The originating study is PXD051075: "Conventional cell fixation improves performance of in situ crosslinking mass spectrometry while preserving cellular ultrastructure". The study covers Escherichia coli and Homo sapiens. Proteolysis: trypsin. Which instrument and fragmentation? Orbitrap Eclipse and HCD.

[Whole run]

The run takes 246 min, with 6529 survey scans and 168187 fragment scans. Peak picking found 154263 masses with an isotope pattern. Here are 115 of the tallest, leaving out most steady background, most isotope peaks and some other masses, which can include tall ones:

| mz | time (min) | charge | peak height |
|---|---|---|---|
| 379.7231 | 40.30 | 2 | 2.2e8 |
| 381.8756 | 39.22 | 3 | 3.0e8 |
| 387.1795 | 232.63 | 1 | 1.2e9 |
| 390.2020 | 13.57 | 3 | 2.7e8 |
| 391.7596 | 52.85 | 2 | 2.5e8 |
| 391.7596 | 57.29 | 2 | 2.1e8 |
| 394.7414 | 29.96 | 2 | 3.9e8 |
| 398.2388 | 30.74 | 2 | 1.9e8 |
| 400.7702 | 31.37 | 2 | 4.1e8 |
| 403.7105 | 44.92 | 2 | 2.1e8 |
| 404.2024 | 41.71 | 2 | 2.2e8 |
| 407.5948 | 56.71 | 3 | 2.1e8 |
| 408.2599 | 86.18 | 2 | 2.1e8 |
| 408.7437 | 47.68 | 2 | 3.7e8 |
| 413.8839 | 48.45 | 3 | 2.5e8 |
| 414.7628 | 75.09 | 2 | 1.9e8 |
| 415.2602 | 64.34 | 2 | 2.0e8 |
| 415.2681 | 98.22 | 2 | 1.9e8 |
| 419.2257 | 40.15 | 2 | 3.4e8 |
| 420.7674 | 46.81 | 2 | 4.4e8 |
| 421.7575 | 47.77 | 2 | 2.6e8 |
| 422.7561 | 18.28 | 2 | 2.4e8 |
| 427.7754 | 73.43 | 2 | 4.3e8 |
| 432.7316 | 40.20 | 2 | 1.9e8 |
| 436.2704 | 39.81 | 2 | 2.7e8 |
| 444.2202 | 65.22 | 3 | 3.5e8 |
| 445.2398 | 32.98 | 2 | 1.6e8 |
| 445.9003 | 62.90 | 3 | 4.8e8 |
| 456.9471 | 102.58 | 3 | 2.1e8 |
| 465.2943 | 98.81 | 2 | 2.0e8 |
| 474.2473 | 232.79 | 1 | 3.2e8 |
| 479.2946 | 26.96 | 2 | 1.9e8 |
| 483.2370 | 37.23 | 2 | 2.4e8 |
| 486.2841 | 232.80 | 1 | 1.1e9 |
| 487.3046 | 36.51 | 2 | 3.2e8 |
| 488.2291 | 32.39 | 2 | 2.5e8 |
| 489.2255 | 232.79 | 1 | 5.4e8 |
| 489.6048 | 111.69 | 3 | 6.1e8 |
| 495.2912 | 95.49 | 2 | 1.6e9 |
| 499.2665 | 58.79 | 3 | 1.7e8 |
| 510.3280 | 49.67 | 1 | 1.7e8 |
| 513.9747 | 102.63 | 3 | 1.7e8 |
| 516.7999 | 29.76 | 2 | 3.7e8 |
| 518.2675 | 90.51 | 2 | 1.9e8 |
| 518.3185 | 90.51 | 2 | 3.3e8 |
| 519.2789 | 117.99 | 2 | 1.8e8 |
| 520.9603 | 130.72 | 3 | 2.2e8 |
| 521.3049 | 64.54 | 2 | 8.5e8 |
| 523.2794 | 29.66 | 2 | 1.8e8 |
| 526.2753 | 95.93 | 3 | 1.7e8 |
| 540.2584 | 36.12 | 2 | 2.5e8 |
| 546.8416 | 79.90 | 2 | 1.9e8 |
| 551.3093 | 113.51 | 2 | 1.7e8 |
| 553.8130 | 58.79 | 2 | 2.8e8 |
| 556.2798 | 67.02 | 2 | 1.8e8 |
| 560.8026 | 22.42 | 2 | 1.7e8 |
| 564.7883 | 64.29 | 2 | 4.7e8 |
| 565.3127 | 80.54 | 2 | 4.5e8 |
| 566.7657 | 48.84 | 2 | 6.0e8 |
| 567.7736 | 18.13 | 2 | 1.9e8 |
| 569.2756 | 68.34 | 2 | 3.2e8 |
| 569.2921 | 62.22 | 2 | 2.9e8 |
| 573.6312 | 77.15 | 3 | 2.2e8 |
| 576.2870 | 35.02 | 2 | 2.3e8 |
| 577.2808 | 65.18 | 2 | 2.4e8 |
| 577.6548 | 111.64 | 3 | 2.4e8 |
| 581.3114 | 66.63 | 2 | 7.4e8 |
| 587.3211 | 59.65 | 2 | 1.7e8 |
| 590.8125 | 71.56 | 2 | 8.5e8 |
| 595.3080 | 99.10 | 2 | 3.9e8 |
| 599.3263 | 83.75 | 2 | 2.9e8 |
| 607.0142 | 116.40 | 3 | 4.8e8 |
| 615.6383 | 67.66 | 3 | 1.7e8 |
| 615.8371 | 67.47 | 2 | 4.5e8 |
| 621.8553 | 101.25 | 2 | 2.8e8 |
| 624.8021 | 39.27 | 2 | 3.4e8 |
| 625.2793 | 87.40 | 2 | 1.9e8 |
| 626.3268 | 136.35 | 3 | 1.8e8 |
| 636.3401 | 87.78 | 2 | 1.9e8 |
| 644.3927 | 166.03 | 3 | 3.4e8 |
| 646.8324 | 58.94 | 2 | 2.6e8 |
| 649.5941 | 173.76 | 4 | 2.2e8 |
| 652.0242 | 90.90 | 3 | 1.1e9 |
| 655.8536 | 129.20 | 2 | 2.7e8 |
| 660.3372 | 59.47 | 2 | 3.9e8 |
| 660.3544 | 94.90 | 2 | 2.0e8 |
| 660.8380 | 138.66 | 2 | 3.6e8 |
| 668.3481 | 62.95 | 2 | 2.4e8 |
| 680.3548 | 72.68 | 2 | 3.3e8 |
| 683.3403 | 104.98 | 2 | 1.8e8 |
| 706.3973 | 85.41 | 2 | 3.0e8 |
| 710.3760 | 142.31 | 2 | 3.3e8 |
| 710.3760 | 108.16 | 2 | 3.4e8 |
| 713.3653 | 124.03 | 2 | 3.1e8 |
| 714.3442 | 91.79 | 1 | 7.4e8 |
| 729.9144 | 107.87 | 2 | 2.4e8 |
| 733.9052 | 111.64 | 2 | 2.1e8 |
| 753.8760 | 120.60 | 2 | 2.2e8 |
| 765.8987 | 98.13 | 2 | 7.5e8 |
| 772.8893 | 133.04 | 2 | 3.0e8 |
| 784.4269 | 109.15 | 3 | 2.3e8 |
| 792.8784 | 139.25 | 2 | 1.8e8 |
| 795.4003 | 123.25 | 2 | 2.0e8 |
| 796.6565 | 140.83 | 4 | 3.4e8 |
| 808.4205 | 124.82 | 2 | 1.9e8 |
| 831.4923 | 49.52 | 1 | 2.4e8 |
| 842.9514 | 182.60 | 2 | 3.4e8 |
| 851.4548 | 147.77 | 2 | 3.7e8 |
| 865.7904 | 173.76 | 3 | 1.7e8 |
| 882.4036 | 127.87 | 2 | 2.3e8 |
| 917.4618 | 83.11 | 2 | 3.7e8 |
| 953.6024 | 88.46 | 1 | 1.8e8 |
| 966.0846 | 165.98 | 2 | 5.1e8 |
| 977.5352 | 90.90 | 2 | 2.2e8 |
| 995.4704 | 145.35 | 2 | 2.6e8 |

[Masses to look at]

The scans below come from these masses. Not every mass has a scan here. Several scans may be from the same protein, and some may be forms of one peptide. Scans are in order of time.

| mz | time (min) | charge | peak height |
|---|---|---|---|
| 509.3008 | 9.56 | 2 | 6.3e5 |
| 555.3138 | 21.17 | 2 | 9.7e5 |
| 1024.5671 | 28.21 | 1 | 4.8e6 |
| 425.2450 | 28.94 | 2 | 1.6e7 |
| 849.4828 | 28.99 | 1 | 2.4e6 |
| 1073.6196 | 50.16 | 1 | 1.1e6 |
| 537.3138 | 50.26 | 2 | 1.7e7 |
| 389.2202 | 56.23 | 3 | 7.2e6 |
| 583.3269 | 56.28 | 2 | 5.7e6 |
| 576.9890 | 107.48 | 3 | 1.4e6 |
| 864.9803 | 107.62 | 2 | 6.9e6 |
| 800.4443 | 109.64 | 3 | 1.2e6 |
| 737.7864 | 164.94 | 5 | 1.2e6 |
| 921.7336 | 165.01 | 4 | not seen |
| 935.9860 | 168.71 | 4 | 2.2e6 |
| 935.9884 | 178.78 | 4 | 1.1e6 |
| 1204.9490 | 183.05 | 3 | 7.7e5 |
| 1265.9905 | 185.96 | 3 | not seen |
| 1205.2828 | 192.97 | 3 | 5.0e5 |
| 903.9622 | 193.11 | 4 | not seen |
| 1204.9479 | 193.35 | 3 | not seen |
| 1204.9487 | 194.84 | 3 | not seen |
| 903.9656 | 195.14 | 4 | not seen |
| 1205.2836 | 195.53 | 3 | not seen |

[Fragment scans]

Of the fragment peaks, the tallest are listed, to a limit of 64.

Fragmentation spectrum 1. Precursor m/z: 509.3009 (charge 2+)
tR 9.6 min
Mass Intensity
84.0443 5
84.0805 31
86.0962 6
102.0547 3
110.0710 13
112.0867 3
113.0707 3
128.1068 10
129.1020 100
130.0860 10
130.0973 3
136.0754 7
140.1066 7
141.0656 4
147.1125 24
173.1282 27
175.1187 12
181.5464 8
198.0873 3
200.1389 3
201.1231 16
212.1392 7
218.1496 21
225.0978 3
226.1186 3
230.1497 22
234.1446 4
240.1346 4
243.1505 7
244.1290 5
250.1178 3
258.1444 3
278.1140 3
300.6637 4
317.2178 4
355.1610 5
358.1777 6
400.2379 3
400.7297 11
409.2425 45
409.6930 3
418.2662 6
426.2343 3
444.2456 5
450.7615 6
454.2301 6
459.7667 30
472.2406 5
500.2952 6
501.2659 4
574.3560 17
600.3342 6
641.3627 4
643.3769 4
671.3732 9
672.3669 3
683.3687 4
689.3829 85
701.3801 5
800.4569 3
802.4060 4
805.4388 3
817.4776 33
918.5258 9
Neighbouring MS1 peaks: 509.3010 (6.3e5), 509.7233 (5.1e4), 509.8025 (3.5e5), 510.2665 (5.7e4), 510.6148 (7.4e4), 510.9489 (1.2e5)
Ions assigned: 84.0805 = imm(K-NH3), 129.1020 = y1-H2O, 130.0860 = y1-NH3, 147.1125 = y1, 173.1282 = a2, 200.1389 = y2-H2O, 201.1231 = b2, 212.1392 = TK-H2O internal, 218.1496 = y2, 230.1497 = TK internal, 240.1346 = GVT-H2O internal, 244.1290 = KD internal, 258.1444 = GVT internal, 317.2178 = y3, 400.2379 = y8-H2O^2, 400.7297 = b8^2, 409.2425 = y8^2, 418.2662 = y4, 426.2343 = b4-H2O, 444.2456 = b4, 450.7615 = y9-H2O^2, 459.7667 = y9^2, 500.2952 = p-H2O^2, 501.2659 = b5, 574.3560 = y6, 600.3342 = b6, 671.3732 = y7-H2O, 683.3687 = b7-H2O, 689.3829 = y7, 701.3801 = b7, 800.4569 = b8, 817.4776 = y8, 918.5258 = y9
ID: VTKDGVTVAK 99%
Protein: 60 kDa heat shock protein, mitochondrial (HSPD1, P10809)

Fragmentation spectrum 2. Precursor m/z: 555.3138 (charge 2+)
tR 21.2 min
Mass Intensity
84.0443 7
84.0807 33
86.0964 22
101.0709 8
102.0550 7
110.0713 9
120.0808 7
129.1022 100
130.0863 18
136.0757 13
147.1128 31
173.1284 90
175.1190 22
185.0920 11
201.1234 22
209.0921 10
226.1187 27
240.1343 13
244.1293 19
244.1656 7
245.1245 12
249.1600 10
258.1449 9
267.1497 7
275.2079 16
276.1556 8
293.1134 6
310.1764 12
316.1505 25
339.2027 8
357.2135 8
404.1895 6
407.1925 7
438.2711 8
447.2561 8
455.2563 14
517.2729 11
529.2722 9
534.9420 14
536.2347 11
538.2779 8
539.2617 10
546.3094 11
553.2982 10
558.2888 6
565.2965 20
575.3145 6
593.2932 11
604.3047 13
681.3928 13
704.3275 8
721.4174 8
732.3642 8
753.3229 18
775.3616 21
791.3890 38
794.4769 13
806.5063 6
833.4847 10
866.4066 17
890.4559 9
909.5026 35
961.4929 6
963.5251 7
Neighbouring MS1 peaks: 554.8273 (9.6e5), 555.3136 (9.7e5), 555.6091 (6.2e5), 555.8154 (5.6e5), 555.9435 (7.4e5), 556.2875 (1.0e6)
Ions assigned: 84.0807 = imm(K-NH3), 86.0964 = imm(L/I), 129.1022 = y1-H2O, 130.0863 = y1-NH3, 136.0757 = imm(Y), 147.1128 = y1, 173.1284 = a2, 201.1234 = b2, 310.1764 = y2, 316.1505 = b3, 357.2135 = DLK internal, 438.2711 = y3, 455.2563 = y7^2, 546.3094 = p-H2O^2, 553.2982 = y4, 681.3928 = y5, 794.4769 = y6, 909.5026 = y7
ID: SIDLKDKYK 99%
Protein: 60 kDa heat shock protein, mitochondrial (HSPD1, P10809)
Further peaks fit a co-eluting peptide: DKYEPAAVSEQGDKK, 3+, precursor 555.61. Ions: 244.1293 = b2, 275.2079 = y2, 407.1925 = b3, 447.2561 = y4, 536.2347 = b4, 575.3145 = y5, 704.3275 = b6, 775.3616 = b7, 791.3890 = y7, 890.4559 = y8, 961.4929 = y9

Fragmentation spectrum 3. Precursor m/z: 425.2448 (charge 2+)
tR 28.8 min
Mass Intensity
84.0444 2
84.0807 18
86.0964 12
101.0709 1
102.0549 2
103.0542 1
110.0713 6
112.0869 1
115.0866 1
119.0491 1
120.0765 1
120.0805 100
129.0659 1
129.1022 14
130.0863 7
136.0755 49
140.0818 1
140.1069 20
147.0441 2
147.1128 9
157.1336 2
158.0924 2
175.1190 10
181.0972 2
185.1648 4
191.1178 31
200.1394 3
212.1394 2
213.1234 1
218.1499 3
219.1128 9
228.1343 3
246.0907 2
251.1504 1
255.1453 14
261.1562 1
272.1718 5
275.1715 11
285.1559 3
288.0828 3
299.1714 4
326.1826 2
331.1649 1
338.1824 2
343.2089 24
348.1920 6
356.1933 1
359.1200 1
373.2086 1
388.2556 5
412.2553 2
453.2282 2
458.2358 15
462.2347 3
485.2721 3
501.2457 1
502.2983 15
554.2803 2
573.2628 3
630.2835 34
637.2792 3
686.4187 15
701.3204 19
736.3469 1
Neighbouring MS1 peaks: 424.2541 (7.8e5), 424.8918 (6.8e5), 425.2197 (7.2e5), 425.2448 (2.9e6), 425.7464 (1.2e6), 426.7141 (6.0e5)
Ions assigned: 84.0807 = imm(K-NH3), 86.0964 = imm(L/I), 129.1022 = y1-H2O, 130.0863 = y1-NH3, 136.0755 = imm(Y), 147.1128 = y1, 200.1394 = y2-H2O, 218.1499 = y2, 275.1715 = y3, 285.1559 = NIG internal, 331.1649 = b2-NH3, 348.1920 = b2, 356.1933 = NIGA internal, 388.2556 = y4, 412.2553 = K(+56.03)NI internal, 462.2347 = b3, 485.2721 = y5-NH3, 502.2983 = y5, 686.4187 = y6
ID: YK(+56.03)NIGAK 90%
Protein: 60 kDa heat shock protein, mitochondrial (HSPD1, P10809)

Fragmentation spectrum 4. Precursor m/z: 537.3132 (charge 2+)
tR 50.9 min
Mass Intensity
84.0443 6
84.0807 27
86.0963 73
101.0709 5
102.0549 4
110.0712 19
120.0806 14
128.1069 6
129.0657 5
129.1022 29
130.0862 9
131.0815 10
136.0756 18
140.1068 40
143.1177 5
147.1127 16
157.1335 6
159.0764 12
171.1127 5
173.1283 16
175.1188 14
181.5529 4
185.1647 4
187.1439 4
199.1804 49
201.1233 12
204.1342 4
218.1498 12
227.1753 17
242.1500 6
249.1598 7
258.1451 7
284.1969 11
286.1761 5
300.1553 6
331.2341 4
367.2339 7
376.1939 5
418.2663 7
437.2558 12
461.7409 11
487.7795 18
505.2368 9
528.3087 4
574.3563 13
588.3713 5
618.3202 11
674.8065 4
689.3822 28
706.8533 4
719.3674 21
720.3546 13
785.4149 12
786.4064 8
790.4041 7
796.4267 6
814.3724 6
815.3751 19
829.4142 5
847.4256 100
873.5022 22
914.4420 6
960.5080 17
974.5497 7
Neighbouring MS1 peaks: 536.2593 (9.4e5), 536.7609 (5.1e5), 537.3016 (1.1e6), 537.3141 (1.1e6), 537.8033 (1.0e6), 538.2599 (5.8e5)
Relative to scan 1, the neutral mass is about 56.02 Da heavier. Shared peaks include scan 1's b2, y1, y2, y4, y6 and y7. Moved by the same mass, divided by the ion's charge: that scan's y8 to 873.5022, y8^2 to 437.2558, y9 to 974.5497, y9^2 to 487.7795.
Ions assigned: 84.0807 = imm(K-NH3), 129.1022 = y1-H2O, 130.0862 = y1-NH3, 147.1127 = y1, 173.1283 = a2, 201.1233 = b2, 218.1498 = y2, 258.1451 = GVT internal, 367.2339 = b3-H2O, 418.2663 = y4, 437.2558 = y8^2, 487.7795 = y9^2, 528.3087 = p-H2O^2, 574.3563 = y6, 689.3822 = y7, 873.5022 = y8, 974.5497 = y9
ID: VTK(+56.03)DGVTVAK 90%
Protein: 60 kDa heat shock protein, mitochondrial (HSPD1, P10809)

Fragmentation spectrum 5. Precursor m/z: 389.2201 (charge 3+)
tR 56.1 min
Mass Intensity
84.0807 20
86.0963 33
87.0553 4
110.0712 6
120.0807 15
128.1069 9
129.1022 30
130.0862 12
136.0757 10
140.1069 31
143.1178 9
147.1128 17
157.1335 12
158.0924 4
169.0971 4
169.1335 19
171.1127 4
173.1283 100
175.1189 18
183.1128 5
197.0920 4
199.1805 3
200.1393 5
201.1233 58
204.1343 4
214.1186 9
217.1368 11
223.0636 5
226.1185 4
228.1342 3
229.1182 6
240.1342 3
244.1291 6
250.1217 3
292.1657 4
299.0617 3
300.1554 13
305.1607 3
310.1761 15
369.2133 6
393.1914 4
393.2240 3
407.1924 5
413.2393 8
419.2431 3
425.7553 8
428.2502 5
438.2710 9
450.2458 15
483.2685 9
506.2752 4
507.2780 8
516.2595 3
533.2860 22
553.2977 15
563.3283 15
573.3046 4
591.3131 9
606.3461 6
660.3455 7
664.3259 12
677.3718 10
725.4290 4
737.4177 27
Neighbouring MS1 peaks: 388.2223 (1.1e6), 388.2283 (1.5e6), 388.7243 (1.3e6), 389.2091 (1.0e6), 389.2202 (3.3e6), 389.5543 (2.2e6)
Relative to scan 2, this peptide measures about 56.03 Da heavier. Recurring here: that scan's b2, y1, y2, y3 and y4. Shifted by that mass, divided by the ion's charge: that scan's y5 to 737.4177, y7^2 to 483.2685.
Ions assigned: 84.0807 = imm(K-NH3), 86.0963 = imm(L/I), 129.1022 = y1-H2O, 130.0862 = y1-NH3, 136.0757 = imm(Y), 147.1128 = y1, 173.1283 = a2, 183.1128 = b2-H2O, 201.1233 = b2, 229.1182 = ID internal, 244.1291 = DK internal, 292.1657 = y2-H2O, 300.1554 = K(+56.03)D internal, 310.1761 = y2, 369.2133 = y5^2, 407.1924 = DKY internal, 413.2393 = DLK(+56.03) internal, 425.7553 = y6^2, 428.2502 = K(+56.03)DK internal, 438.2710 = y3, 483.2685 = y7^2, 553.2977 = y4, 591.3131 = K(+56.03)DKY internal, 737.4177 = y5
ID: SIDLK(+56.03)DKYK 90%
Protein: 60 kDa heat shock protein, mitochondrial (HSPD1, P10809)

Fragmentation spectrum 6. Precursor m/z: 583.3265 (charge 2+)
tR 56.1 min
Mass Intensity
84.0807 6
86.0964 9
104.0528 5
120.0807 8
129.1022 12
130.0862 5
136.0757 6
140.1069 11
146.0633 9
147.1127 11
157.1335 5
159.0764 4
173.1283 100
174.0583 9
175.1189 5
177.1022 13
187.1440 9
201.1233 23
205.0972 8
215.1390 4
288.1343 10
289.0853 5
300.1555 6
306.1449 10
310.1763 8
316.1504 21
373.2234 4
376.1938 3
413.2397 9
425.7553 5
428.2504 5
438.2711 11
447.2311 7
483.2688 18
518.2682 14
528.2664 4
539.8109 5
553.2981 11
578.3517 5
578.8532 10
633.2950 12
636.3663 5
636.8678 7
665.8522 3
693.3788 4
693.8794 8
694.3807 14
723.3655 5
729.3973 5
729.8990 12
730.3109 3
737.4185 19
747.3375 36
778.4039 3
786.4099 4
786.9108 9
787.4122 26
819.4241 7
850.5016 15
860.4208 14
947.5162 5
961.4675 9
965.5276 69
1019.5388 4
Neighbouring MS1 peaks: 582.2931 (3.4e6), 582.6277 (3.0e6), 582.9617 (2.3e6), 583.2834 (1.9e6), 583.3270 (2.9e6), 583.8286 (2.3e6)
The same neutral mass as scan 5, at another charge and at about the same time. Shared peaks include scan 5's b2, y1, y2, y3, y4, y5, y6^2 and y7^2.
Ions assigned: 84.0807 = imm(K-NH3), 86.0964 = imm(L/I), 129.1022 = y1-H2O, 130.0862 = y1-NH3, 136.0757 = imm(Y), 147.1127 = y1, 173.1283 = a2, 201.1233 = b2, 300.1555 = K(+56.03)D internal, 310.1763 = y2, 316.1504 = b3, 413.2397 = DLK(+56.03) internal, 425.7553 = y6^2, 428.2504 = K(+56.03)DK internal, 438.2711 = y3, 483.2688 = y7^2, 528.2664 = DLK(+56.03)D internal, 539.8109 = y8^2, 553.2981 = y4, 737.4185 = y5, 850.5016 = y6, 947.5162 = y7-H2O, 965.5276 = y7, 1019.5388 = b8
ID: SIDLK(+56.03)DKYK 90%
Protein: 60 kDa heat shock protein, mitochondrial (HSPD1, P10809)

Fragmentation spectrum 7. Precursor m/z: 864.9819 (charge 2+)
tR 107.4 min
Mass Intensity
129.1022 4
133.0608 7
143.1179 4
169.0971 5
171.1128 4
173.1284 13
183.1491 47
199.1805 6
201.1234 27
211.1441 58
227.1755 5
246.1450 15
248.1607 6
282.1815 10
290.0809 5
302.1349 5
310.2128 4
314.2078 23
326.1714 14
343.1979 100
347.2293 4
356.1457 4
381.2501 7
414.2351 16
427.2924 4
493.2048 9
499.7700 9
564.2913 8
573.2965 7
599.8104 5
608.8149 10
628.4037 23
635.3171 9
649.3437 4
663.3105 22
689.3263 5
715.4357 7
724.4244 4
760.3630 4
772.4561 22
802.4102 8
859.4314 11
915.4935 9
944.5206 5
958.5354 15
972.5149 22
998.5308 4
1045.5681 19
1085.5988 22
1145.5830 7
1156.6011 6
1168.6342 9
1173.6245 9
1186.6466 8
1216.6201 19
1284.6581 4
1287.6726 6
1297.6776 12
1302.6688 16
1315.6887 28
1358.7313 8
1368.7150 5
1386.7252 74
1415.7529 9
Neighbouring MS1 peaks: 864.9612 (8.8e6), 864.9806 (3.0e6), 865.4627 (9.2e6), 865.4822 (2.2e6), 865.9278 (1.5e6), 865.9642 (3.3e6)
Ions assigned: 129.1022 = y1-H2O, 173.1284 = a2, 201.1234 = b2, 248.1607 = y2, 314.2078 = b3, 347.2293 = y3, 381.2501 = PK(+56.03)V internal, 427.2924 = b4, 628.4037 = y5, 715.4357 = y6, 772.4561 = y7, 958.5354 = y8, 1045.5681 = y9, 1156.6011 = y10-NH3, 1173.6245 = y10, 1284.6581 = y11-H2O, 1302.6688 = y11, 1415.7529 = y12
ID: TVIIEQSWGSPK(+56.03)VTK 90%
Protein: 60 kDa heat shock protein, mitochondrial (HSPD1, P10809)

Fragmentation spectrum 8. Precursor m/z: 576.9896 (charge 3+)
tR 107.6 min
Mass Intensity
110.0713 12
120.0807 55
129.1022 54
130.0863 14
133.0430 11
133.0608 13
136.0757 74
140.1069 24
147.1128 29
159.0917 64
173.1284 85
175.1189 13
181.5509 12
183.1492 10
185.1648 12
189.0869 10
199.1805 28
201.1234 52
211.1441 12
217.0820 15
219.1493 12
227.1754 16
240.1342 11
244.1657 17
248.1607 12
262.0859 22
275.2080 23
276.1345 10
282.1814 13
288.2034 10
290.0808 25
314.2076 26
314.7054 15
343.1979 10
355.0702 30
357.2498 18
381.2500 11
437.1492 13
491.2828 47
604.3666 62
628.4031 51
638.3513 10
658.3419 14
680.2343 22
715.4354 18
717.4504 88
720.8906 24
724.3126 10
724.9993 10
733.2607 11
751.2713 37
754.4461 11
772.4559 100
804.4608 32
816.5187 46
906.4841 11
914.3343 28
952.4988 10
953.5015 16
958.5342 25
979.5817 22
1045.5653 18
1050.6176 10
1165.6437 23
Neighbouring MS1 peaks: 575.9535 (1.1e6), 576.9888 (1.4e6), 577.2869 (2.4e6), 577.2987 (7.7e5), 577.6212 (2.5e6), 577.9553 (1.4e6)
Same neutral mass as scan 7, in a different charge state and at about the same time. Shared peaks include scan 7's b2, b3, y2, y5, y6, y7, y8 and y9.
Ions assigned: 129.1022 = y1-H2O, 130.0863 = y1-NH3, 147.1128 = y1, 159.0917 = imm(W), 173.1284 = a2, 201.1234 = b2, 248.1607 = y2, 314.2076 = b3, 314.7054 = y5^2, 381.2500 = PK(+56.03)V internal, 628.4031 = y5, 715.4354 = y6, 754.4461 = y7-H2O, 772.4559 = y7, 958.5342 = y8, 1045.5653 = y9
ID: TVIIEQSWGSPK(+56.03)VTK 90%
Protein: 60 kDa heat shock protein, mitochondrial (HSPD1, P10809)

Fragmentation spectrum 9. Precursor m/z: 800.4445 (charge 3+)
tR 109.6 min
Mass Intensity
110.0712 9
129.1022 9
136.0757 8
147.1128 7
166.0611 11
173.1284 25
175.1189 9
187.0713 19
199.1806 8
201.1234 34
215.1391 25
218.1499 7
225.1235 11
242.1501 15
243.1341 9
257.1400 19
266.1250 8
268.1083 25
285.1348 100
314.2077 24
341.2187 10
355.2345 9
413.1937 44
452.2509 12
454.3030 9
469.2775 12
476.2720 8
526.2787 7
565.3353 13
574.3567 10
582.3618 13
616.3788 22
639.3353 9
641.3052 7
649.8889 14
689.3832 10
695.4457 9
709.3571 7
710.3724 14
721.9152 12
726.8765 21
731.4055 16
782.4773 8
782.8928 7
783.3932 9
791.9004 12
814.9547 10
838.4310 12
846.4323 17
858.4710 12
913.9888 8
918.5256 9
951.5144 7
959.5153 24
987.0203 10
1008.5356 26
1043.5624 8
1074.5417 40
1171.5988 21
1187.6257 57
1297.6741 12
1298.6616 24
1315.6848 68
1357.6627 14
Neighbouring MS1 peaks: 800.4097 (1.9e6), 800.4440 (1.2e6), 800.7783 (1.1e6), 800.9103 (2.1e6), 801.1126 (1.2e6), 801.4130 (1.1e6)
Relative to scan 7, this peptide measures about 670.36 Da heavier. Recurring here: that scan's b2 and b3. Moved by the same mass: scan 7's y2 to 918.5256 (y9 here).
Ions assigned: 129.1022 = y1-H2O, 147.1128 = y1, 173.1284 = a2, 201.1234 = b2, 218.1499 = y2, 314.2077 = b3, 574.3567 = y6, 649.8889 = y12^2, 689.3832 = y7, 721.9152 = y14^2, 814.9547 = y15^2, 858.4710 = y16^2, 913.9888 = y17-NH3^2, 918.5256 = y9, 987.0203 = y18^2, 1043.5624 = y19^2
ID: TVIIEQSWGSPK(+56.03)VTKDGVTVAK 85%
Protein: 60 kDa heat shock protein, mitochondrial (HSPD1, P10809)

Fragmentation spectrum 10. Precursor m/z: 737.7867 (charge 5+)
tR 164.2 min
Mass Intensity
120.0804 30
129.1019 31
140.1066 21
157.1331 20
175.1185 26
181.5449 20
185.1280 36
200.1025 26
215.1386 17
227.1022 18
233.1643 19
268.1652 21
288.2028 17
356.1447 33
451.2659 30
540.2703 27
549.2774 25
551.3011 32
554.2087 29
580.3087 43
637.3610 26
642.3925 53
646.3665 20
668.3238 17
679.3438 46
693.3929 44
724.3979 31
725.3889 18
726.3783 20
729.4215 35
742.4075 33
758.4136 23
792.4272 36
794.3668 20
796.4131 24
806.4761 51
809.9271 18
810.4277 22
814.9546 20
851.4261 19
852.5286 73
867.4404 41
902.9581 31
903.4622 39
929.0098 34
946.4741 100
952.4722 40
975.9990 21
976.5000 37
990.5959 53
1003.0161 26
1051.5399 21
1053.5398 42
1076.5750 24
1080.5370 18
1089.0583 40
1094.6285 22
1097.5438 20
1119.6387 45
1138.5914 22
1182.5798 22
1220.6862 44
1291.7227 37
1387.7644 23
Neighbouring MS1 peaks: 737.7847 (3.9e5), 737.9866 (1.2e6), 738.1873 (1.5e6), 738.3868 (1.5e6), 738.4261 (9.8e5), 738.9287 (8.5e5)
Ions assigned: 129.1019 = y1-H2O, 356.1447 = PEE internal, 540.2703 = b10-H2O^2, 549.2774 = b10^2, 668.3238 = PEEIAQ internal, 679.3438 = y6, 724.3979 = b7-H2O, 725.3889 = b7-NH3, 726.3783 = y21^3, 742.4075 = b7, 792.4272 = y7, 809.9271 = y15^2, 810.4277 = y15^2 isotope, 867.4404 = y16^2, 902.9581 = y17^2, 903.4622 = y17^2 isotope, 946.4741 = y18^2, 1003.0161 = y19^2, 1053.5398 = y20^2, 1076.5750 = y10, 1089.0583 = y21^2, 1097.5438 = b10, 1138.5914 = y22^2
ID: QSKPVTTPEEIAQVATISAN(+0.98)GDKEIGNIISDAMKK 90%
Protein: 60 kDa heat shock protein, mitochondrial (HSPD1, P10809)

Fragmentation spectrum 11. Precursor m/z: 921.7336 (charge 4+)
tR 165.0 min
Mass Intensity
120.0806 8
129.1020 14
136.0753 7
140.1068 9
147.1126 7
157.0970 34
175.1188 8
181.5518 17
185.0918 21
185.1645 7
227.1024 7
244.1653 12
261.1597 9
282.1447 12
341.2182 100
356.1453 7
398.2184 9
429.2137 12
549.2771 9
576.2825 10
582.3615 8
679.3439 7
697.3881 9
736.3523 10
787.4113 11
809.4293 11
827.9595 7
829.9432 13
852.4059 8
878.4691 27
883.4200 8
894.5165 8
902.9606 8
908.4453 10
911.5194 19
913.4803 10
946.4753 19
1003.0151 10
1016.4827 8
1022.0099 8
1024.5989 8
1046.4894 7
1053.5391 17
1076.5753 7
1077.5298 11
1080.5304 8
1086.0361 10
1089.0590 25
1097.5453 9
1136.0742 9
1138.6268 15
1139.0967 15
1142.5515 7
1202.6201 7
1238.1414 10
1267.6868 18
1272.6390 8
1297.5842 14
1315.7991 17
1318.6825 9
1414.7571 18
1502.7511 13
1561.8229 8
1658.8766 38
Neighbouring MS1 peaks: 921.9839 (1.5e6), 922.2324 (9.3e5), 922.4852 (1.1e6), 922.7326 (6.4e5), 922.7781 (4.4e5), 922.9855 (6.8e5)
Compared with scan 10, this peptide measures about 0.99 Da lighter. Shared peaks include scan 10's b10, b10^2, y6 and y10.
Ions assigned: 129.1020 = y1-H2O, 147.1126 = y1, 549.2771 = b10^2, 679.3439 = y6, 1053.5391 = b21-NH3^2, 1076.5753 = y10, 1097.5453 = b10, 1561.8229 = y14
ID: QSKPVTTPEEIAQVATISANGDKEIGNIISDAMKK 60%
Protein: 60 kDa heat shock protein, mitochondrial (HSPD1, P10809), if the peptide is right
Further peaks fit a co-eluting peptide: SPPFFENLTLDLQPPK, 2+, precursor 921.98. Ions: 185.0918 = b2, 244.1653 = y2, 282.1447 = b3, 341.2182 = y3, 429.2137 = b4, 576.2825 = b5, 582.3615 = y5, 697.3881 = y6, 911.5194 = y8, 1024.5989 = y9, 1267.6868 = y11, 1414.7571 = y12, 1502.7511 = b13, 1658.8766 = y14

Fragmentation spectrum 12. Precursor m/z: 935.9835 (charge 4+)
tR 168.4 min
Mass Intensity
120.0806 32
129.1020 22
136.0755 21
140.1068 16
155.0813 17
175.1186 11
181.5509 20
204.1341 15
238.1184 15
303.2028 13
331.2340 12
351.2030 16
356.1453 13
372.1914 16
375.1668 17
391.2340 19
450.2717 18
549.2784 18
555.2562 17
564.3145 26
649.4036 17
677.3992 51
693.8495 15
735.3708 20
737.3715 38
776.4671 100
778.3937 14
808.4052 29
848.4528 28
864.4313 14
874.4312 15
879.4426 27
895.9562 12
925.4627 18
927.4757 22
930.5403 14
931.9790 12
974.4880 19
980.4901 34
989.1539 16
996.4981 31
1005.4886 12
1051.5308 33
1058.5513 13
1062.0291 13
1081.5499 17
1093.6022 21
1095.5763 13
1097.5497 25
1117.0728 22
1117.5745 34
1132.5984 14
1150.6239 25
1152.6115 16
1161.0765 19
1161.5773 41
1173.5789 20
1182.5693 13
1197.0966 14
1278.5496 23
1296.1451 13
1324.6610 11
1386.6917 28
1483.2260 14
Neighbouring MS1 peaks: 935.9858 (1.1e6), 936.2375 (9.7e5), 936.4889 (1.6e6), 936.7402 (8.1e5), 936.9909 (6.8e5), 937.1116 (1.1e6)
Ions assigned: 129.1020 = y1-H2O, 331.2340 = y2, 549.2784 = b10^2, 735.3708 = y6, 848.4528 = y7, 927.4757 = b27^3, 974.4880 = y18^2, 1058.5513 = y9-NH3, 1081.5499 = y20^2, 1097.5497 = b10, 1117.0728 = y21^2, 1117.5745 = y21^2 isotope, 1132.5984 = y10, 1324.6610 = b26-H2O^2
ID: QSKPVTTPEEIAQVATISAN(+0.98)GDKEIGNIISDAMK(+56.03)K 40%
Protein: 60 kDa heat shock protein, mitochondrial (HSPD1, P10809), if the peptide is right

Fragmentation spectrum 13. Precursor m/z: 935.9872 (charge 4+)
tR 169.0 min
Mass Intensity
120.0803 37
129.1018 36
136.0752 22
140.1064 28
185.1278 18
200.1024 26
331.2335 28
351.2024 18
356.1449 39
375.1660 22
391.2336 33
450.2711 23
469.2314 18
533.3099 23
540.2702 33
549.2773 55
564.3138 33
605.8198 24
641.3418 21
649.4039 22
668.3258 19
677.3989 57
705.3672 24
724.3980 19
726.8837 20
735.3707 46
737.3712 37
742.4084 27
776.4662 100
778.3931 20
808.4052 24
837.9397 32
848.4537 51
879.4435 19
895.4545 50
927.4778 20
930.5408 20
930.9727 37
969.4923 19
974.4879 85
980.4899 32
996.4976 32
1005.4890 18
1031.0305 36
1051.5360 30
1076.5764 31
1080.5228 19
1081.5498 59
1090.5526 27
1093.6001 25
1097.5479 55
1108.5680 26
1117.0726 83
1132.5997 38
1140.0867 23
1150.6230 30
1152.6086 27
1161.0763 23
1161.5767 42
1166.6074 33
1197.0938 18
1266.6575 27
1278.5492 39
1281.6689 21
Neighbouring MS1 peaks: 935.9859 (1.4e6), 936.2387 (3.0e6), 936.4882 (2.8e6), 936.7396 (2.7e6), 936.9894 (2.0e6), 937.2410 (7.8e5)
Ions assigned: 129.1018 = y1-H2O, 356.1449 = PEE internal, 469.2314 = PEEI internal, 540.2702 = b10-H2O^2, 549.2773 = b10^2, 605.8198 = b11^2, 641.3418 = b12^2, 668.3258 = PEEIAQ internal, 705.3672 = b13^2, 724.3980 = b7-H2O, 742.4084 = b7, 808.4052 = b23^3, 895.4545 = y16^2, 930.9727 = y17^2, 974.4879 = y18^2, 1031.0305 = y19^2, 1076.5764 = y10, 1080.5228 = b10-NH3, 1081.5498 = y20^2, 1097.5479 = b10, 1108.5680 = y21-NH3^2, 1117.0726 = y21^2, 1166.6074 = y22^2, 1281.6689 = b12
ID: QSKPVTTPEEIAQVATISANGDK(+57.02)EIGNIISDAMKK 25% / QSKPVTTPEEIAQVATISANGDKEIGNIISDAMK(+57.02)K 5%
The fragments leave the site open.
Protein: 60 kDa heat shock protein, mitochondrial (HSPD1, P10809), if the peptide is right

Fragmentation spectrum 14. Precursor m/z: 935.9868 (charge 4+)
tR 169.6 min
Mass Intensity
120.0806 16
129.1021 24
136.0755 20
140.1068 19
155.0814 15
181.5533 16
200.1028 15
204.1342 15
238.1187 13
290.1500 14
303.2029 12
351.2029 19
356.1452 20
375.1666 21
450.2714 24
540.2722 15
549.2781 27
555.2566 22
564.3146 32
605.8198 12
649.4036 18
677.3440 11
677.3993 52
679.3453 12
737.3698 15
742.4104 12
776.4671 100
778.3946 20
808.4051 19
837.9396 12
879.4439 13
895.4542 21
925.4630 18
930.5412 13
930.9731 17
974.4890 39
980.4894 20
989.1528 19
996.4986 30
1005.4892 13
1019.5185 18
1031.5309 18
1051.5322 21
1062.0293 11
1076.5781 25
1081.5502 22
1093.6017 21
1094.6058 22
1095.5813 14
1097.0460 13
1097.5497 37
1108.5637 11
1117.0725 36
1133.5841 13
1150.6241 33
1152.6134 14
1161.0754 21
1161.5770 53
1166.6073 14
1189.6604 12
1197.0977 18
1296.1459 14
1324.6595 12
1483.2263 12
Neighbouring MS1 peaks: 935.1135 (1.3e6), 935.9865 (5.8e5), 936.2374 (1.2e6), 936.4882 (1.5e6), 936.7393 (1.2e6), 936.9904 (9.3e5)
Ions assigned: 129.1021 = y1-H2O, 356.1452 = PEE internal, 540.2722 = b10-H2O^2, 549.2781 = b10^2, 605.8198 = b11^2, 679.3453 = y6, 742.4104 = b7, 808.4051 = b23^3, 895.4542 = y16^2, 930.9731 = y17^2, 974.4890 = y18^2, 1076.5781 = y10, 1081.5502 = y20^2, 1097.5497 = b10, 1108.5637 = y21-NH3^2, 1117.0725 = y21^2, 1166.6073 = y22^2, 1189.6604 = y11, 1324.6595 = b25-NH3^2
ID: QSKPVTTPEEIAQVATISANGDK(+57.02)EIGNIISDAMKK 30% / QSKPVTTPEEIAQVATISANGD(+57.02)KEIGNIISDAMKK 5%
The fragments leave the site open.
Protein: 60 kDa heat shock protein, mitochondrial (HSPD1, P10809), if the peptide is right

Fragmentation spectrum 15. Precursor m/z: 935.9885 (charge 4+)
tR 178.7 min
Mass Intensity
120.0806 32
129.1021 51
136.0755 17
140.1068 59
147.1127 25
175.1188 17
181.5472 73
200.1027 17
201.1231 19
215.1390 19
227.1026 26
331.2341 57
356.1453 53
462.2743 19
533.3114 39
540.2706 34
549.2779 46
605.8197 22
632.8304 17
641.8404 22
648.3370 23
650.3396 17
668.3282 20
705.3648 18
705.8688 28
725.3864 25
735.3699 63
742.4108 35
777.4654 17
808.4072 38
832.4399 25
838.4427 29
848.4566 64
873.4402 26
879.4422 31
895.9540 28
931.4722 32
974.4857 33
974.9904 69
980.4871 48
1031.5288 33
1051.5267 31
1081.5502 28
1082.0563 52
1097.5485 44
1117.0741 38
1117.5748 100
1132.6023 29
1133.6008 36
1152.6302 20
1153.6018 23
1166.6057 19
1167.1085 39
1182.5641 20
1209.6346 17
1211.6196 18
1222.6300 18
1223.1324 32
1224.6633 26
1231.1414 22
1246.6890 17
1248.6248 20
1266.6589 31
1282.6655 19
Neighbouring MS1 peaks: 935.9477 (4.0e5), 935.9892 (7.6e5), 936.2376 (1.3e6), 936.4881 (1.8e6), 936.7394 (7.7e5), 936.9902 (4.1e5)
Ions assigned: 129.1021 = y1-H2O, 147.1127 = y1, 356.1453 = PEE internal, 540.2706 = b10-H2O^2, 549.2779 = b10^2, 605.8197 = b11^2, 632.8304 = b12-NH3^2, 668.3282 = PEEIAQ internal, 705.3648 = b13^2, 705.8688 = b13^2 isotope, 725.3864 = b7-NH3, 742.4108 = b7, 832.4399 = b24^3, 838.4427 = y15^2, 931.4722 = p-H2O^4, 974.4857 = y18^2, 974.9904 = y18^2 isotope, 1031.5288 = b30^3, 1081.5502 = y20^2, 1082.0563 = y20^2 isotope, 1097.5485 = b10, 1117.0741 = y21^2, 1117.5748 = y21^2 isotope, 1133.6008 = y10, 1166.6057 = y22^2, 1167.1085 = y22^2 isotope, 1246.6890 = y11
ID: QSKPVTTPEEIAQVATISANGDKEIGNIISDAMK(+57.02)K 25% / QSKPVTTPEEIAQVATISANGDKEIGNIISDAM(+57.02)KK 5%
The fragments leave the site open.
Protein: 60 kDa heat shock protein, mitochondrial (HSPD1, P10809), if the peptide is right

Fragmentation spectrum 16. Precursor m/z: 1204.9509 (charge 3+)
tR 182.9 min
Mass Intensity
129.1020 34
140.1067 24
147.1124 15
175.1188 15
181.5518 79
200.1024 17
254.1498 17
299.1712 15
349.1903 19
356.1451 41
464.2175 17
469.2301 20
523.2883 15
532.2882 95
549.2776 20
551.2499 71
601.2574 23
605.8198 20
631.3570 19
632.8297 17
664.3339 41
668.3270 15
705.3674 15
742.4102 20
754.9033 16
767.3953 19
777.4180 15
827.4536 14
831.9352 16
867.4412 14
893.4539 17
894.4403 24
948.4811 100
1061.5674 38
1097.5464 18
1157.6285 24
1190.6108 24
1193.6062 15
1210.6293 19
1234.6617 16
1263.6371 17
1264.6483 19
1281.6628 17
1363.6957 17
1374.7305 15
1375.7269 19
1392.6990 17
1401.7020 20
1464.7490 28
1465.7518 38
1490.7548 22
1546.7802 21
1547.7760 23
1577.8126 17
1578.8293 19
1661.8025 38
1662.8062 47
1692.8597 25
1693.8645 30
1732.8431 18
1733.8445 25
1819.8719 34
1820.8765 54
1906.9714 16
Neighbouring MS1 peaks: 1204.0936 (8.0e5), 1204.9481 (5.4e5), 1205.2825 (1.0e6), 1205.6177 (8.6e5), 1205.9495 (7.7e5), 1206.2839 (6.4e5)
Compared with scan 10, the neutral mass is about 72.07 Da lighter. The peaks in common include scan 10's b7, b10 and b10^2.
Ions assigned: 129.1020 = y1-H2O, 147.1124 = y1, 200.1024 = AQ internal, 299.1712 = AQV internal, 349.1903 = y3, 356.1451 = PEE internal, 464.2175 = y4, 469.2301 = PEEI internal, 523.2883 = b5-NH3, 549.2776 = b10^2, 551.2499 = y5, 605.8198 = b11^2, 632.8297 = b12-NH3^2, 664.3339 = y6, 668.3270 = PEEIAQ internal, 705.3674 = b13^2, 742.4102 = b7, 754.9033 = b14^2, 777.4180 = y7, 831.9352 = b16-H2O^2, 948.4811 = y9, 1061.5674 = y10, 1097.5464 = b10, 1190.6108 = y11, 1193.6062 = b11-NH3, 1210.6293 = b11, 1264.6483 = b12-NH3, 1281.6628 = b12, 1375.7269 = y12, 1392.6990 = b13-NH3, 1490.7548 = y13, 1547.7760 = y14, 1577.8126 = y30-H2O^2, 1661.8025 = y15, 1662.8062 = y15 isotope, 1732.8431 = y16, 1733.8445 = y16 isotope, 1819.8719 = y17, 1820.8765 = y17 isotope
ID: QSKPVTTPEEIAQVATISANGDK(+57.02)EIGNIISDAMK 75%
Protein: 60 kDa heat shock protein, mitochondrial (HSPD1, P10809), if the peptide is right

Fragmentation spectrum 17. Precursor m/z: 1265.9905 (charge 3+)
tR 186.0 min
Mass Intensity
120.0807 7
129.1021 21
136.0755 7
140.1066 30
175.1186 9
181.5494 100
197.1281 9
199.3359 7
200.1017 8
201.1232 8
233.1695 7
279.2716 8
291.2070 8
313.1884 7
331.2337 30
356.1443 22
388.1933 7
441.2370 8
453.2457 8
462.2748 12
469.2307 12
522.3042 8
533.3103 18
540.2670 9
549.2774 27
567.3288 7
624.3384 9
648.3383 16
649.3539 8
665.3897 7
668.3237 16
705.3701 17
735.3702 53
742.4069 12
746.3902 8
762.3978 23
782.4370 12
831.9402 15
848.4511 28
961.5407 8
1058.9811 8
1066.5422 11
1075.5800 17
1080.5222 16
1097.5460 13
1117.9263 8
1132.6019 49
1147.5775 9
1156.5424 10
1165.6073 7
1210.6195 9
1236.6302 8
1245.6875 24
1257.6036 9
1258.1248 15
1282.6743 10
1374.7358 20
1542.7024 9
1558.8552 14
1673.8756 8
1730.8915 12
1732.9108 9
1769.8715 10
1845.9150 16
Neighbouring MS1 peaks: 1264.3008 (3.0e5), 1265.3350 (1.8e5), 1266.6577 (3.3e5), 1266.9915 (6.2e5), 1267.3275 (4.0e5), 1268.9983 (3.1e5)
Against scan 10, this peptide measures about 111.05 Da heavier. The peaks in common include scan 10's b7, b10 and b10^2.
Ions assigned: 129.1021 = y1-H2O, 197.1281 = PV internal, 200.1017 = AQ internal, 201.1232 = VT internal, 313.1884 = SKP internal, 331.2337 = y2, 356.1443 = PEE internal, 462.2748 = y3, 469.2307 = PEEI internal, 522.3042 = b5-H2O, 533.3103 = y4, 540.2670 = b10-H2O^2, 549.2774 = b10^2, 624.3384 = b6-NH3, 648.3383 = y5, 668.3237 = PEEIAQ internal, 705.3701 = b13^2, 735.3702 = y6, 742.4069 = b7, 746.3902 = b14-NH3^2, 831.9402 = b16-H2O^2, 848.4511 = y7, 961.5407 = y8, 1075.5800 = y9, 1080.5222 = b10-NH3, 1097.5460 = b10, 1132.6019 = y10, 1210.6195 = b11, 1245.6875 = y11, 1374.7358 = y12, 1558.8552 = y13, 1673.8756 = y14, 1730.8915 = y15
ID: QSKPVTTPEEIAQVATISANGDK(+56.03)EIGNIISDAMK(+56.03)K 85%
Protein: 60 kDa heat shock protein, mitochondrial (HSPD1, P10809)

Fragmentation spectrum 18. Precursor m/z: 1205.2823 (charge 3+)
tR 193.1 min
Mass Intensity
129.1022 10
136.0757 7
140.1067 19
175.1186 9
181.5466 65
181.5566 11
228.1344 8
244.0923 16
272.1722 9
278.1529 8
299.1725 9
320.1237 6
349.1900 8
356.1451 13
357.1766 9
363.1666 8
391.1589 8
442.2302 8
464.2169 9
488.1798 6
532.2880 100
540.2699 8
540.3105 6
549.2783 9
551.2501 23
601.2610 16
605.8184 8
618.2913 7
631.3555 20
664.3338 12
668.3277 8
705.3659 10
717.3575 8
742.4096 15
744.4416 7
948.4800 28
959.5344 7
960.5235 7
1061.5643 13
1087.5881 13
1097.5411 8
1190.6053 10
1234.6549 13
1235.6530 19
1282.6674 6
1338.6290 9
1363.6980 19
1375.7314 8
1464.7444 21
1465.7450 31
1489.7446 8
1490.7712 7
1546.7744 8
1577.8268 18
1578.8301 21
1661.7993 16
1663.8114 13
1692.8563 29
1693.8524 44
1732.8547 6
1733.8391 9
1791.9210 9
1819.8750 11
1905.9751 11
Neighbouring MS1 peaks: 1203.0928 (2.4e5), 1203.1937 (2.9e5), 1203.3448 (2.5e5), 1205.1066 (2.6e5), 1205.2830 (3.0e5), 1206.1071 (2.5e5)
Ions assigned: 129.1022 = y1-H2O, 244.0923 = AN(+0.98)G internal, 278.1529 = y2, 299.1725 = AQV internal, 349.1900 = y3, 356.1451 = PEE internal, 357.1766 = GDK(+56.03) internal, 442.2302 = EIAQ internal, 464.2169 = y4, 540.2699 = b10-H2O^2, 540.3105 = b5, 549.2783 = b10^2, 551.2501 = y5, 605.8184 = b11^2, 664.3338 = y6, 668.3277 = PEEIAQ internal, 705.3659 = b13^2, 742.4096 = b7, 948.4800 = y9, 1061.5643 = y10, 1097.5411 = b10, 1190.6053 = y11, 1489.7446 = y13, 1490.7712 = b14-H2O, 1546.7744 = y14, 1661.7993 = y15, 1732.8547 = y16, 1819.8750 = y17
ID: QSKPVTTPEEIAQVATISAN(+0.98)GDK(+56.03)EIGNIISDAMK via the M+1 peak 40%
Protein: 60 kDa heat shock protein, mitochondrial (HSPD1, P10809), if the peptide is right

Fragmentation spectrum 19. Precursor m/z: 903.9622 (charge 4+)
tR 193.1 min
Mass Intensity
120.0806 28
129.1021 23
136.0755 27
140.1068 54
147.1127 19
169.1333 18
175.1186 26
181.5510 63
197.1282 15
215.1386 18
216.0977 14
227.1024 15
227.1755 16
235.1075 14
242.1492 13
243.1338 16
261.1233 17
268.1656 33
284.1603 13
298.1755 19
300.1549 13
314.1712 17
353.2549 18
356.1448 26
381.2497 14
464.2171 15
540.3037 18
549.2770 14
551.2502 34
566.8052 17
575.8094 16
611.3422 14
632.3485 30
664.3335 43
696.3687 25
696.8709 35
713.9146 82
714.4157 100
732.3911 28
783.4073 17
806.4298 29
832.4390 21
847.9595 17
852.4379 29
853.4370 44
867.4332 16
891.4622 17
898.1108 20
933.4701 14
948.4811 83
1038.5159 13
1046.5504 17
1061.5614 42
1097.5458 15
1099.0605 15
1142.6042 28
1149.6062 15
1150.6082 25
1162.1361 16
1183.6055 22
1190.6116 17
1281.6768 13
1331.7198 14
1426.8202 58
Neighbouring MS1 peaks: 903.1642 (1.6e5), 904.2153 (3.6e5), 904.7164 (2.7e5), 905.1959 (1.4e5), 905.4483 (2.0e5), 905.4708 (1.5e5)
Ions assigned: 129.1021 = y1-H2O, 147.1127 = y1, 216.0977 = b2, 261.1233 = y2-NH3, 298.1755 = PVT internal, 300.1549 = TTP internal, 314.1712 = EIA internal, 356.1448 = PEE internal, 464.2171 = y4, 549.2770 = b10^2, 551.2502 = y5, 664.3335 = y6, 891.4622 = y8, 948.4811 = y9, 1061.5614 = y10, 1097.5458 = b10, 1190.6116 = y11, 1281.6768 = b12
ID: QSKPVTTPEEIAQVATISAN(+0.98)GDK(+56.03)EIGNIISDAMK 35%
Protein: 60 kDa heat shock protein, mitochondrial (HSPD1, P10809), if the peptide is right

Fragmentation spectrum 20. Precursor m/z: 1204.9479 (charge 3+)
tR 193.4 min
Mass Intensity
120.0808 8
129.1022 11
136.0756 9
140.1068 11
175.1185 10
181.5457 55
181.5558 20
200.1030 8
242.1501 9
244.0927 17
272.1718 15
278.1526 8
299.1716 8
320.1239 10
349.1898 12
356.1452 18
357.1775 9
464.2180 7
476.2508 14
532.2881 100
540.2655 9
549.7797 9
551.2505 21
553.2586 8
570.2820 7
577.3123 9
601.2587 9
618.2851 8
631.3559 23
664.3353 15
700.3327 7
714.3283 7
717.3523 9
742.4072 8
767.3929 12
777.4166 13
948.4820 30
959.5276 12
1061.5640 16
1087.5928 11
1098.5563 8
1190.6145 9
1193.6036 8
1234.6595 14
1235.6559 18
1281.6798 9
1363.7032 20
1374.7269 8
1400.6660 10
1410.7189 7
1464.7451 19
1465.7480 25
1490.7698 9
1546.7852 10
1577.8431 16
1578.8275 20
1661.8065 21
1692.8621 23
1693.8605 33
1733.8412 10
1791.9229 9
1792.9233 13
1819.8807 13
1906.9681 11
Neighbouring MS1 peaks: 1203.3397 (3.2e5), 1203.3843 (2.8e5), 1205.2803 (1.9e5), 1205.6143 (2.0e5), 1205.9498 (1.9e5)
Ions assigned: 129.1022 = y1-H2O, 278.1526 = y2, 299.1716 = AQV internal, 349.1898 = y3, 356.1452 = PEE internal, 464.2180 = y4, 540.2655 = b10-H2O^2, 551.2505 = y5, 664.3353 = y6, 742.4072 = b7, 777.4166 = y7, 948.4820 = y9, 1061.5640 = y10, 1190.6145 = y11, 1193.6036 = b11-NH3, 1281.6798 = b12, 1490.7698 = y13, 1661.8065 = y15, 1819.8807 = y17
ID: QSKPVTTPEEIAQVATISANGDK(+57.02)EIGNIISDAMK 35% / QSKPVTTPEEIAQVATISANGD(+57.02)KEIGNIISDAMK 5%
The fragments leave the site open.
Protein: 60 kDa heat shock protein, mitochondrial (HSPD1, P10809), if the peptide is right

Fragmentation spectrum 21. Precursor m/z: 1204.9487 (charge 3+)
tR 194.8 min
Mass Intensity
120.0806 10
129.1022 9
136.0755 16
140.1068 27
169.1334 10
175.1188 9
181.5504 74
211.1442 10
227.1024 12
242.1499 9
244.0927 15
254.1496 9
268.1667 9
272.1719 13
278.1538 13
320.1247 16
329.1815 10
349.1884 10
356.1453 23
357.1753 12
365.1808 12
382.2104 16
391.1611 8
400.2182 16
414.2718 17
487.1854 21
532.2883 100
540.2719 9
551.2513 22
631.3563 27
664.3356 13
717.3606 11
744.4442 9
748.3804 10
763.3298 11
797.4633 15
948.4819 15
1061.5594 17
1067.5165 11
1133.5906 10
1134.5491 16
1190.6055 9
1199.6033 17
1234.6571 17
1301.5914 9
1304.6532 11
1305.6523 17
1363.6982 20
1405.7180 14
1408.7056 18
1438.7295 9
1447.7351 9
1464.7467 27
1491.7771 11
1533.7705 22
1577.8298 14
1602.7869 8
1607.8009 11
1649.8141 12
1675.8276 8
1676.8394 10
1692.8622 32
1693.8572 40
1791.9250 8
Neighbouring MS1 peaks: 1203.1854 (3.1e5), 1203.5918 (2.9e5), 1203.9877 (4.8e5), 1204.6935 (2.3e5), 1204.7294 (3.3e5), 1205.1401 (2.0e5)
Ions assigned: 129.1022 = y1-H2O, 278.1538 = y2, 349.1884 = y3, 382.2104 = b3-H2O, 400.2182 = b3, 551.2513 = y5, 664.3356 = y6, 717.3606 = y13^2, 948.4819 = y9, 1061.5594 = y10, 1190.6055 = y11, 1447.7351 = b13-H2O, 1676.8394 = y16
ID: QSK(+56.03)PVTTPEEIAQVATISAN(+0.98)GDKEIGNIISDAMK 35%
Protein: 60 kDa heat shock protein, mitochondrial (HSPD1, P10809), if the peptide is right

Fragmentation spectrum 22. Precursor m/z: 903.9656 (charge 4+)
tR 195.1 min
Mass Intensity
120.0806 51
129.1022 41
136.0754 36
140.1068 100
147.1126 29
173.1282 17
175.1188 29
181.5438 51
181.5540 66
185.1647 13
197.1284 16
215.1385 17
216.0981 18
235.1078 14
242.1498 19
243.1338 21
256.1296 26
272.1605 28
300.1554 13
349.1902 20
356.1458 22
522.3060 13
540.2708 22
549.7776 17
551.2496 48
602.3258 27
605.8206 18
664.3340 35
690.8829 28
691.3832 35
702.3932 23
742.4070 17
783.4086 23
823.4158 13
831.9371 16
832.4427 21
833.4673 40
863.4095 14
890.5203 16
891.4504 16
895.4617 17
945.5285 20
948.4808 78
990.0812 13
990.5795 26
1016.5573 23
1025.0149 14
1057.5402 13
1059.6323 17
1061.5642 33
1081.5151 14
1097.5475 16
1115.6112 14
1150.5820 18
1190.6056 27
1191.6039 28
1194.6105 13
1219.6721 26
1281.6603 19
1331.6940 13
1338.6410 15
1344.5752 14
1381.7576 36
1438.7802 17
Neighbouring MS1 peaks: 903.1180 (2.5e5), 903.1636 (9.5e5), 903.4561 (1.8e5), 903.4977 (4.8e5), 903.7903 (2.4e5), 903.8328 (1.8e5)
Ions assigned: 129.1022 = y1-H2O, 147.1126 = y1, 216.0981 = b2, 272.1605 = VAT internal, 300.1554 = TTP internal, 349.1902 = y3, 356.1458 = PEE internal, 522.3060 = b5-H2O, 540.2708 = b10-H2O^2, 551.2496 = y5, 605.8206 = b11^2, 664.3340 = y6, 742.4070 = b7, 831.9371 = b16-H2O^2, 832.4427 = b16-H2O^2 isotope, 891.4504 = y8, 948.4808 = y9, 1061.5642 = y10, 1097.5475 = b10, 1190.6056 = y11, 1191.6039 = y11 isotope, 1281.6603 = b12
ID: QSKPVTTPEEIAQVATISAN(+0.98)GDK(+56.03)EIGNIISDAMK 25% / QSKPVTTPEEIAQVATISANGDK(+56.03)EIGNIISDAMK via the M+1 peak 10%
The extra dalton could be deamidation or an isotope peak.
Protein: 60 kDa heat shock protein, mitochondrial (HSPD1, P10809), if the peptide is right

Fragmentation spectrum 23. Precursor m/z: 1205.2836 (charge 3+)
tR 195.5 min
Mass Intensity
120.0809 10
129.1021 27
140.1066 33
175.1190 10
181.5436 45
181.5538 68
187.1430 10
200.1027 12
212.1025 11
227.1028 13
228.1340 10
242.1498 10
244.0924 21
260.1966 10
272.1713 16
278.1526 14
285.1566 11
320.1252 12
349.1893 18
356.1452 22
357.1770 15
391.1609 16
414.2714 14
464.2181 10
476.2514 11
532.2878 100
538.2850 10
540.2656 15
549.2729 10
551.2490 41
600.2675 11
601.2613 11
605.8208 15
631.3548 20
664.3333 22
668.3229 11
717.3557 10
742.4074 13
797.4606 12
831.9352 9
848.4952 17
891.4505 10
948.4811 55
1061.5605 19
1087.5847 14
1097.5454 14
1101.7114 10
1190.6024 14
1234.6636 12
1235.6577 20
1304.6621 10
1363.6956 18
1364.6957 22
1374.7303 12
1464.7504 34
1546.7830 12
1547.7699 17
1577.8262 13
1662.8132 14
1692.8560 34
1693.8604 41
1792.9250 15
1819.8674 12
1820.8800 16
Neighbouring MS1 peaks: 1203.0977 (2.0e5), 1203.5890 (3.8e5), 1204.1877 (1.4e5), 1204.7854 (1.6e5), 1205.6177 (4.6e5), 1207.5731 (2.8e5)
Ions assigned: 129.1021 = y1-H2O, 278.1526 = y2, 285.1566 = IGN internal, 349.1893 = y3, 356.1452 = PEE internal, 464.2181 = y4, 476.2514 = b9-NH3^2, 540.2656 = b10-H2O^2, 549.2729 = b10^2, 551.2490 = y5, 605.8208 = b11^2, 664.3333 = y6, 668.3229 = PEEIAQ internal, 742.4074 = b7, 831.9352 = b16-H2O^2, 891.4505 = y8, 948.4811 = y9, 1061.5605 = y10, 1097.5454 = b10, 1190.6024 = y11, 1662.8132 = y15, 1820.8800 = y17
ID: QSKPVTTPEEIAQVATISANGDK(+58.01)EIGNIISDAMK 35%
Protein: 60 kDa heat shock protein, mitochondrial (HSPD1, P10809), if the peptide is right

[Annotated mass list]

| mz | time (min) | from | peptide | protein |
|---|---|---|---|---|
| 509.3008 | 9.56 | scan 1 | VTKDGVTVAK | HSPD1 |
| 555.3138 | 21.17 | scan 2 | SIDLKDKYK | HSPD1 |
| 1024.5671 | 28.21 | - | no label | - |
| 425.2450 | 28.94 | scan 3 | YK(+56.03)NIGAK | HSPD1 |
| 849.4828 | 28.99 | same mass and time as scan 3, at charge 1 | YK(+56.03)NIGAK | HSPD1 |
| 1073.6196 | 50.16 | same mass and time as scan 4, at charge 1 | VTK(+56.03)DGVTVAK | HSPD1 |
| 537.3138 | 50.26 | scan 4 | VTK(+56.03)DGVTVAK | HSPD1 |
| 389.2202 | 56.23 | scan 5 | SIDLK(+56.03)DKYK | HSPD1 |
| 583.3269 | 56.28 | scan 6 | SIDLK(+56.03)DKYK | HSPD1 |
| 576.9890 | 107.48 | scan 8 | TVIIEQSWGSPK(+56.03)VTK | HSPD1 |
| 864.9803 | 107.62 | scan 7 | TVIIEQSWGSPK(+56.03)VTK | HSPD1 |
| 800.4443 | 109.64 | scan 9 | TVIIEQSWGSPK(+56.03)VTKDGVTVAK | HSPD1 |
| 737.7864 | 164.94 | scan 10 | QSKPVTTPEEIAQVATISAN(+0.98)GDKEIGNIISDAMKK | HSPD1 |
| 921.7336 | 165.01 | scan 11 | QSKPVTTPEEIAQVATISANGDKEIGNIISDAMKK (uncertain) | HSPD1, if the peptide is right |
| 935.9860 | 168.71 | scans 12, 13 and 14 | QSKPVTTPEEIAQVATISAN(+0.98)GDKEIGNIISDAMK(+56.03)K (only a guess) | HSPD1, if the peptide is right |
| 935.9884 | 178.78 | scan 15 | QSKPVTTPEEIAQVATISANGDKEIGNIISDAMK(+57.02)K (only a guess) | HSPD1, if the peptide is right |
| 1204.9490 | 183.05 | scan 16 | QSKPVTTPEEIAQVATISANGDK(+57.02)EIGNIISDAMK (uncertain) | HSPD1, if the peptide is right |
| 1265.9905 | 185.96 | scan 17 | QSKPVTTPEEIAQVATISANGDK(+56.03)EIGNIISDAMK(+56.03)K | HSPD1 |
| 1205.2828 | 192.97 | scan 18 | QSKPVTTPEEIAQVATISAN(+0.98)GDK(+56.03)EIGNIISDAMK via the M+1 peak (only a guess) | HSPD1, if the peptide is right |
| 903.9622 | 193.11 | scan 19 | QSKPVTTPEEIAQVATISAN(+0.98)GDK(+56.03)EIGNIISDAMK (only a guess) | HSPD1, if the peptide is right |
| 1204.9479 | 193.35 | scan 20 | QSKPVTTPEEIAQVATISANGDK(+57.02)EIGNIISDAMK (only a guess) | HSPD1, if the peptide is right |
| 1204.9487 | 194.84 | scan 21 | QSK(+56.03)PVTTPEEIAQVATISAN(+0.98)GDKEIGNIISDAMK (only a guess) | HSPD1, if the peptide is right |
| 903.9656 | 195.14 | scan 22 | QSKPVTTPEEIAQVATISAN(+0.98)GDK(+56.03)EIGNIISDAMK (only a guess) | HSPD1, if the peptide is right |
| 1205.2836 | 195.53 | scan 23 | QSKPVTTPEEIAQVATISANGDK(+58.01)EIGNIISDAMK (only a guess) | HSPD1, if the peptide is right |

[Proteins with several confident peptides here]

- Scans 1, 2, 3, 4, 5, 6, 7, 8, 9, 10 and 17: 6 peptides of 60 kDa heat shock protein, mitochondrial (HSPD1, P10809). These scans cover residues 61-96 and 158-192 of its 573 residues. Scans 11, 12, 13, 14, 15, 16, 18, 19, 20, 21, 22 and 23 may belong here too.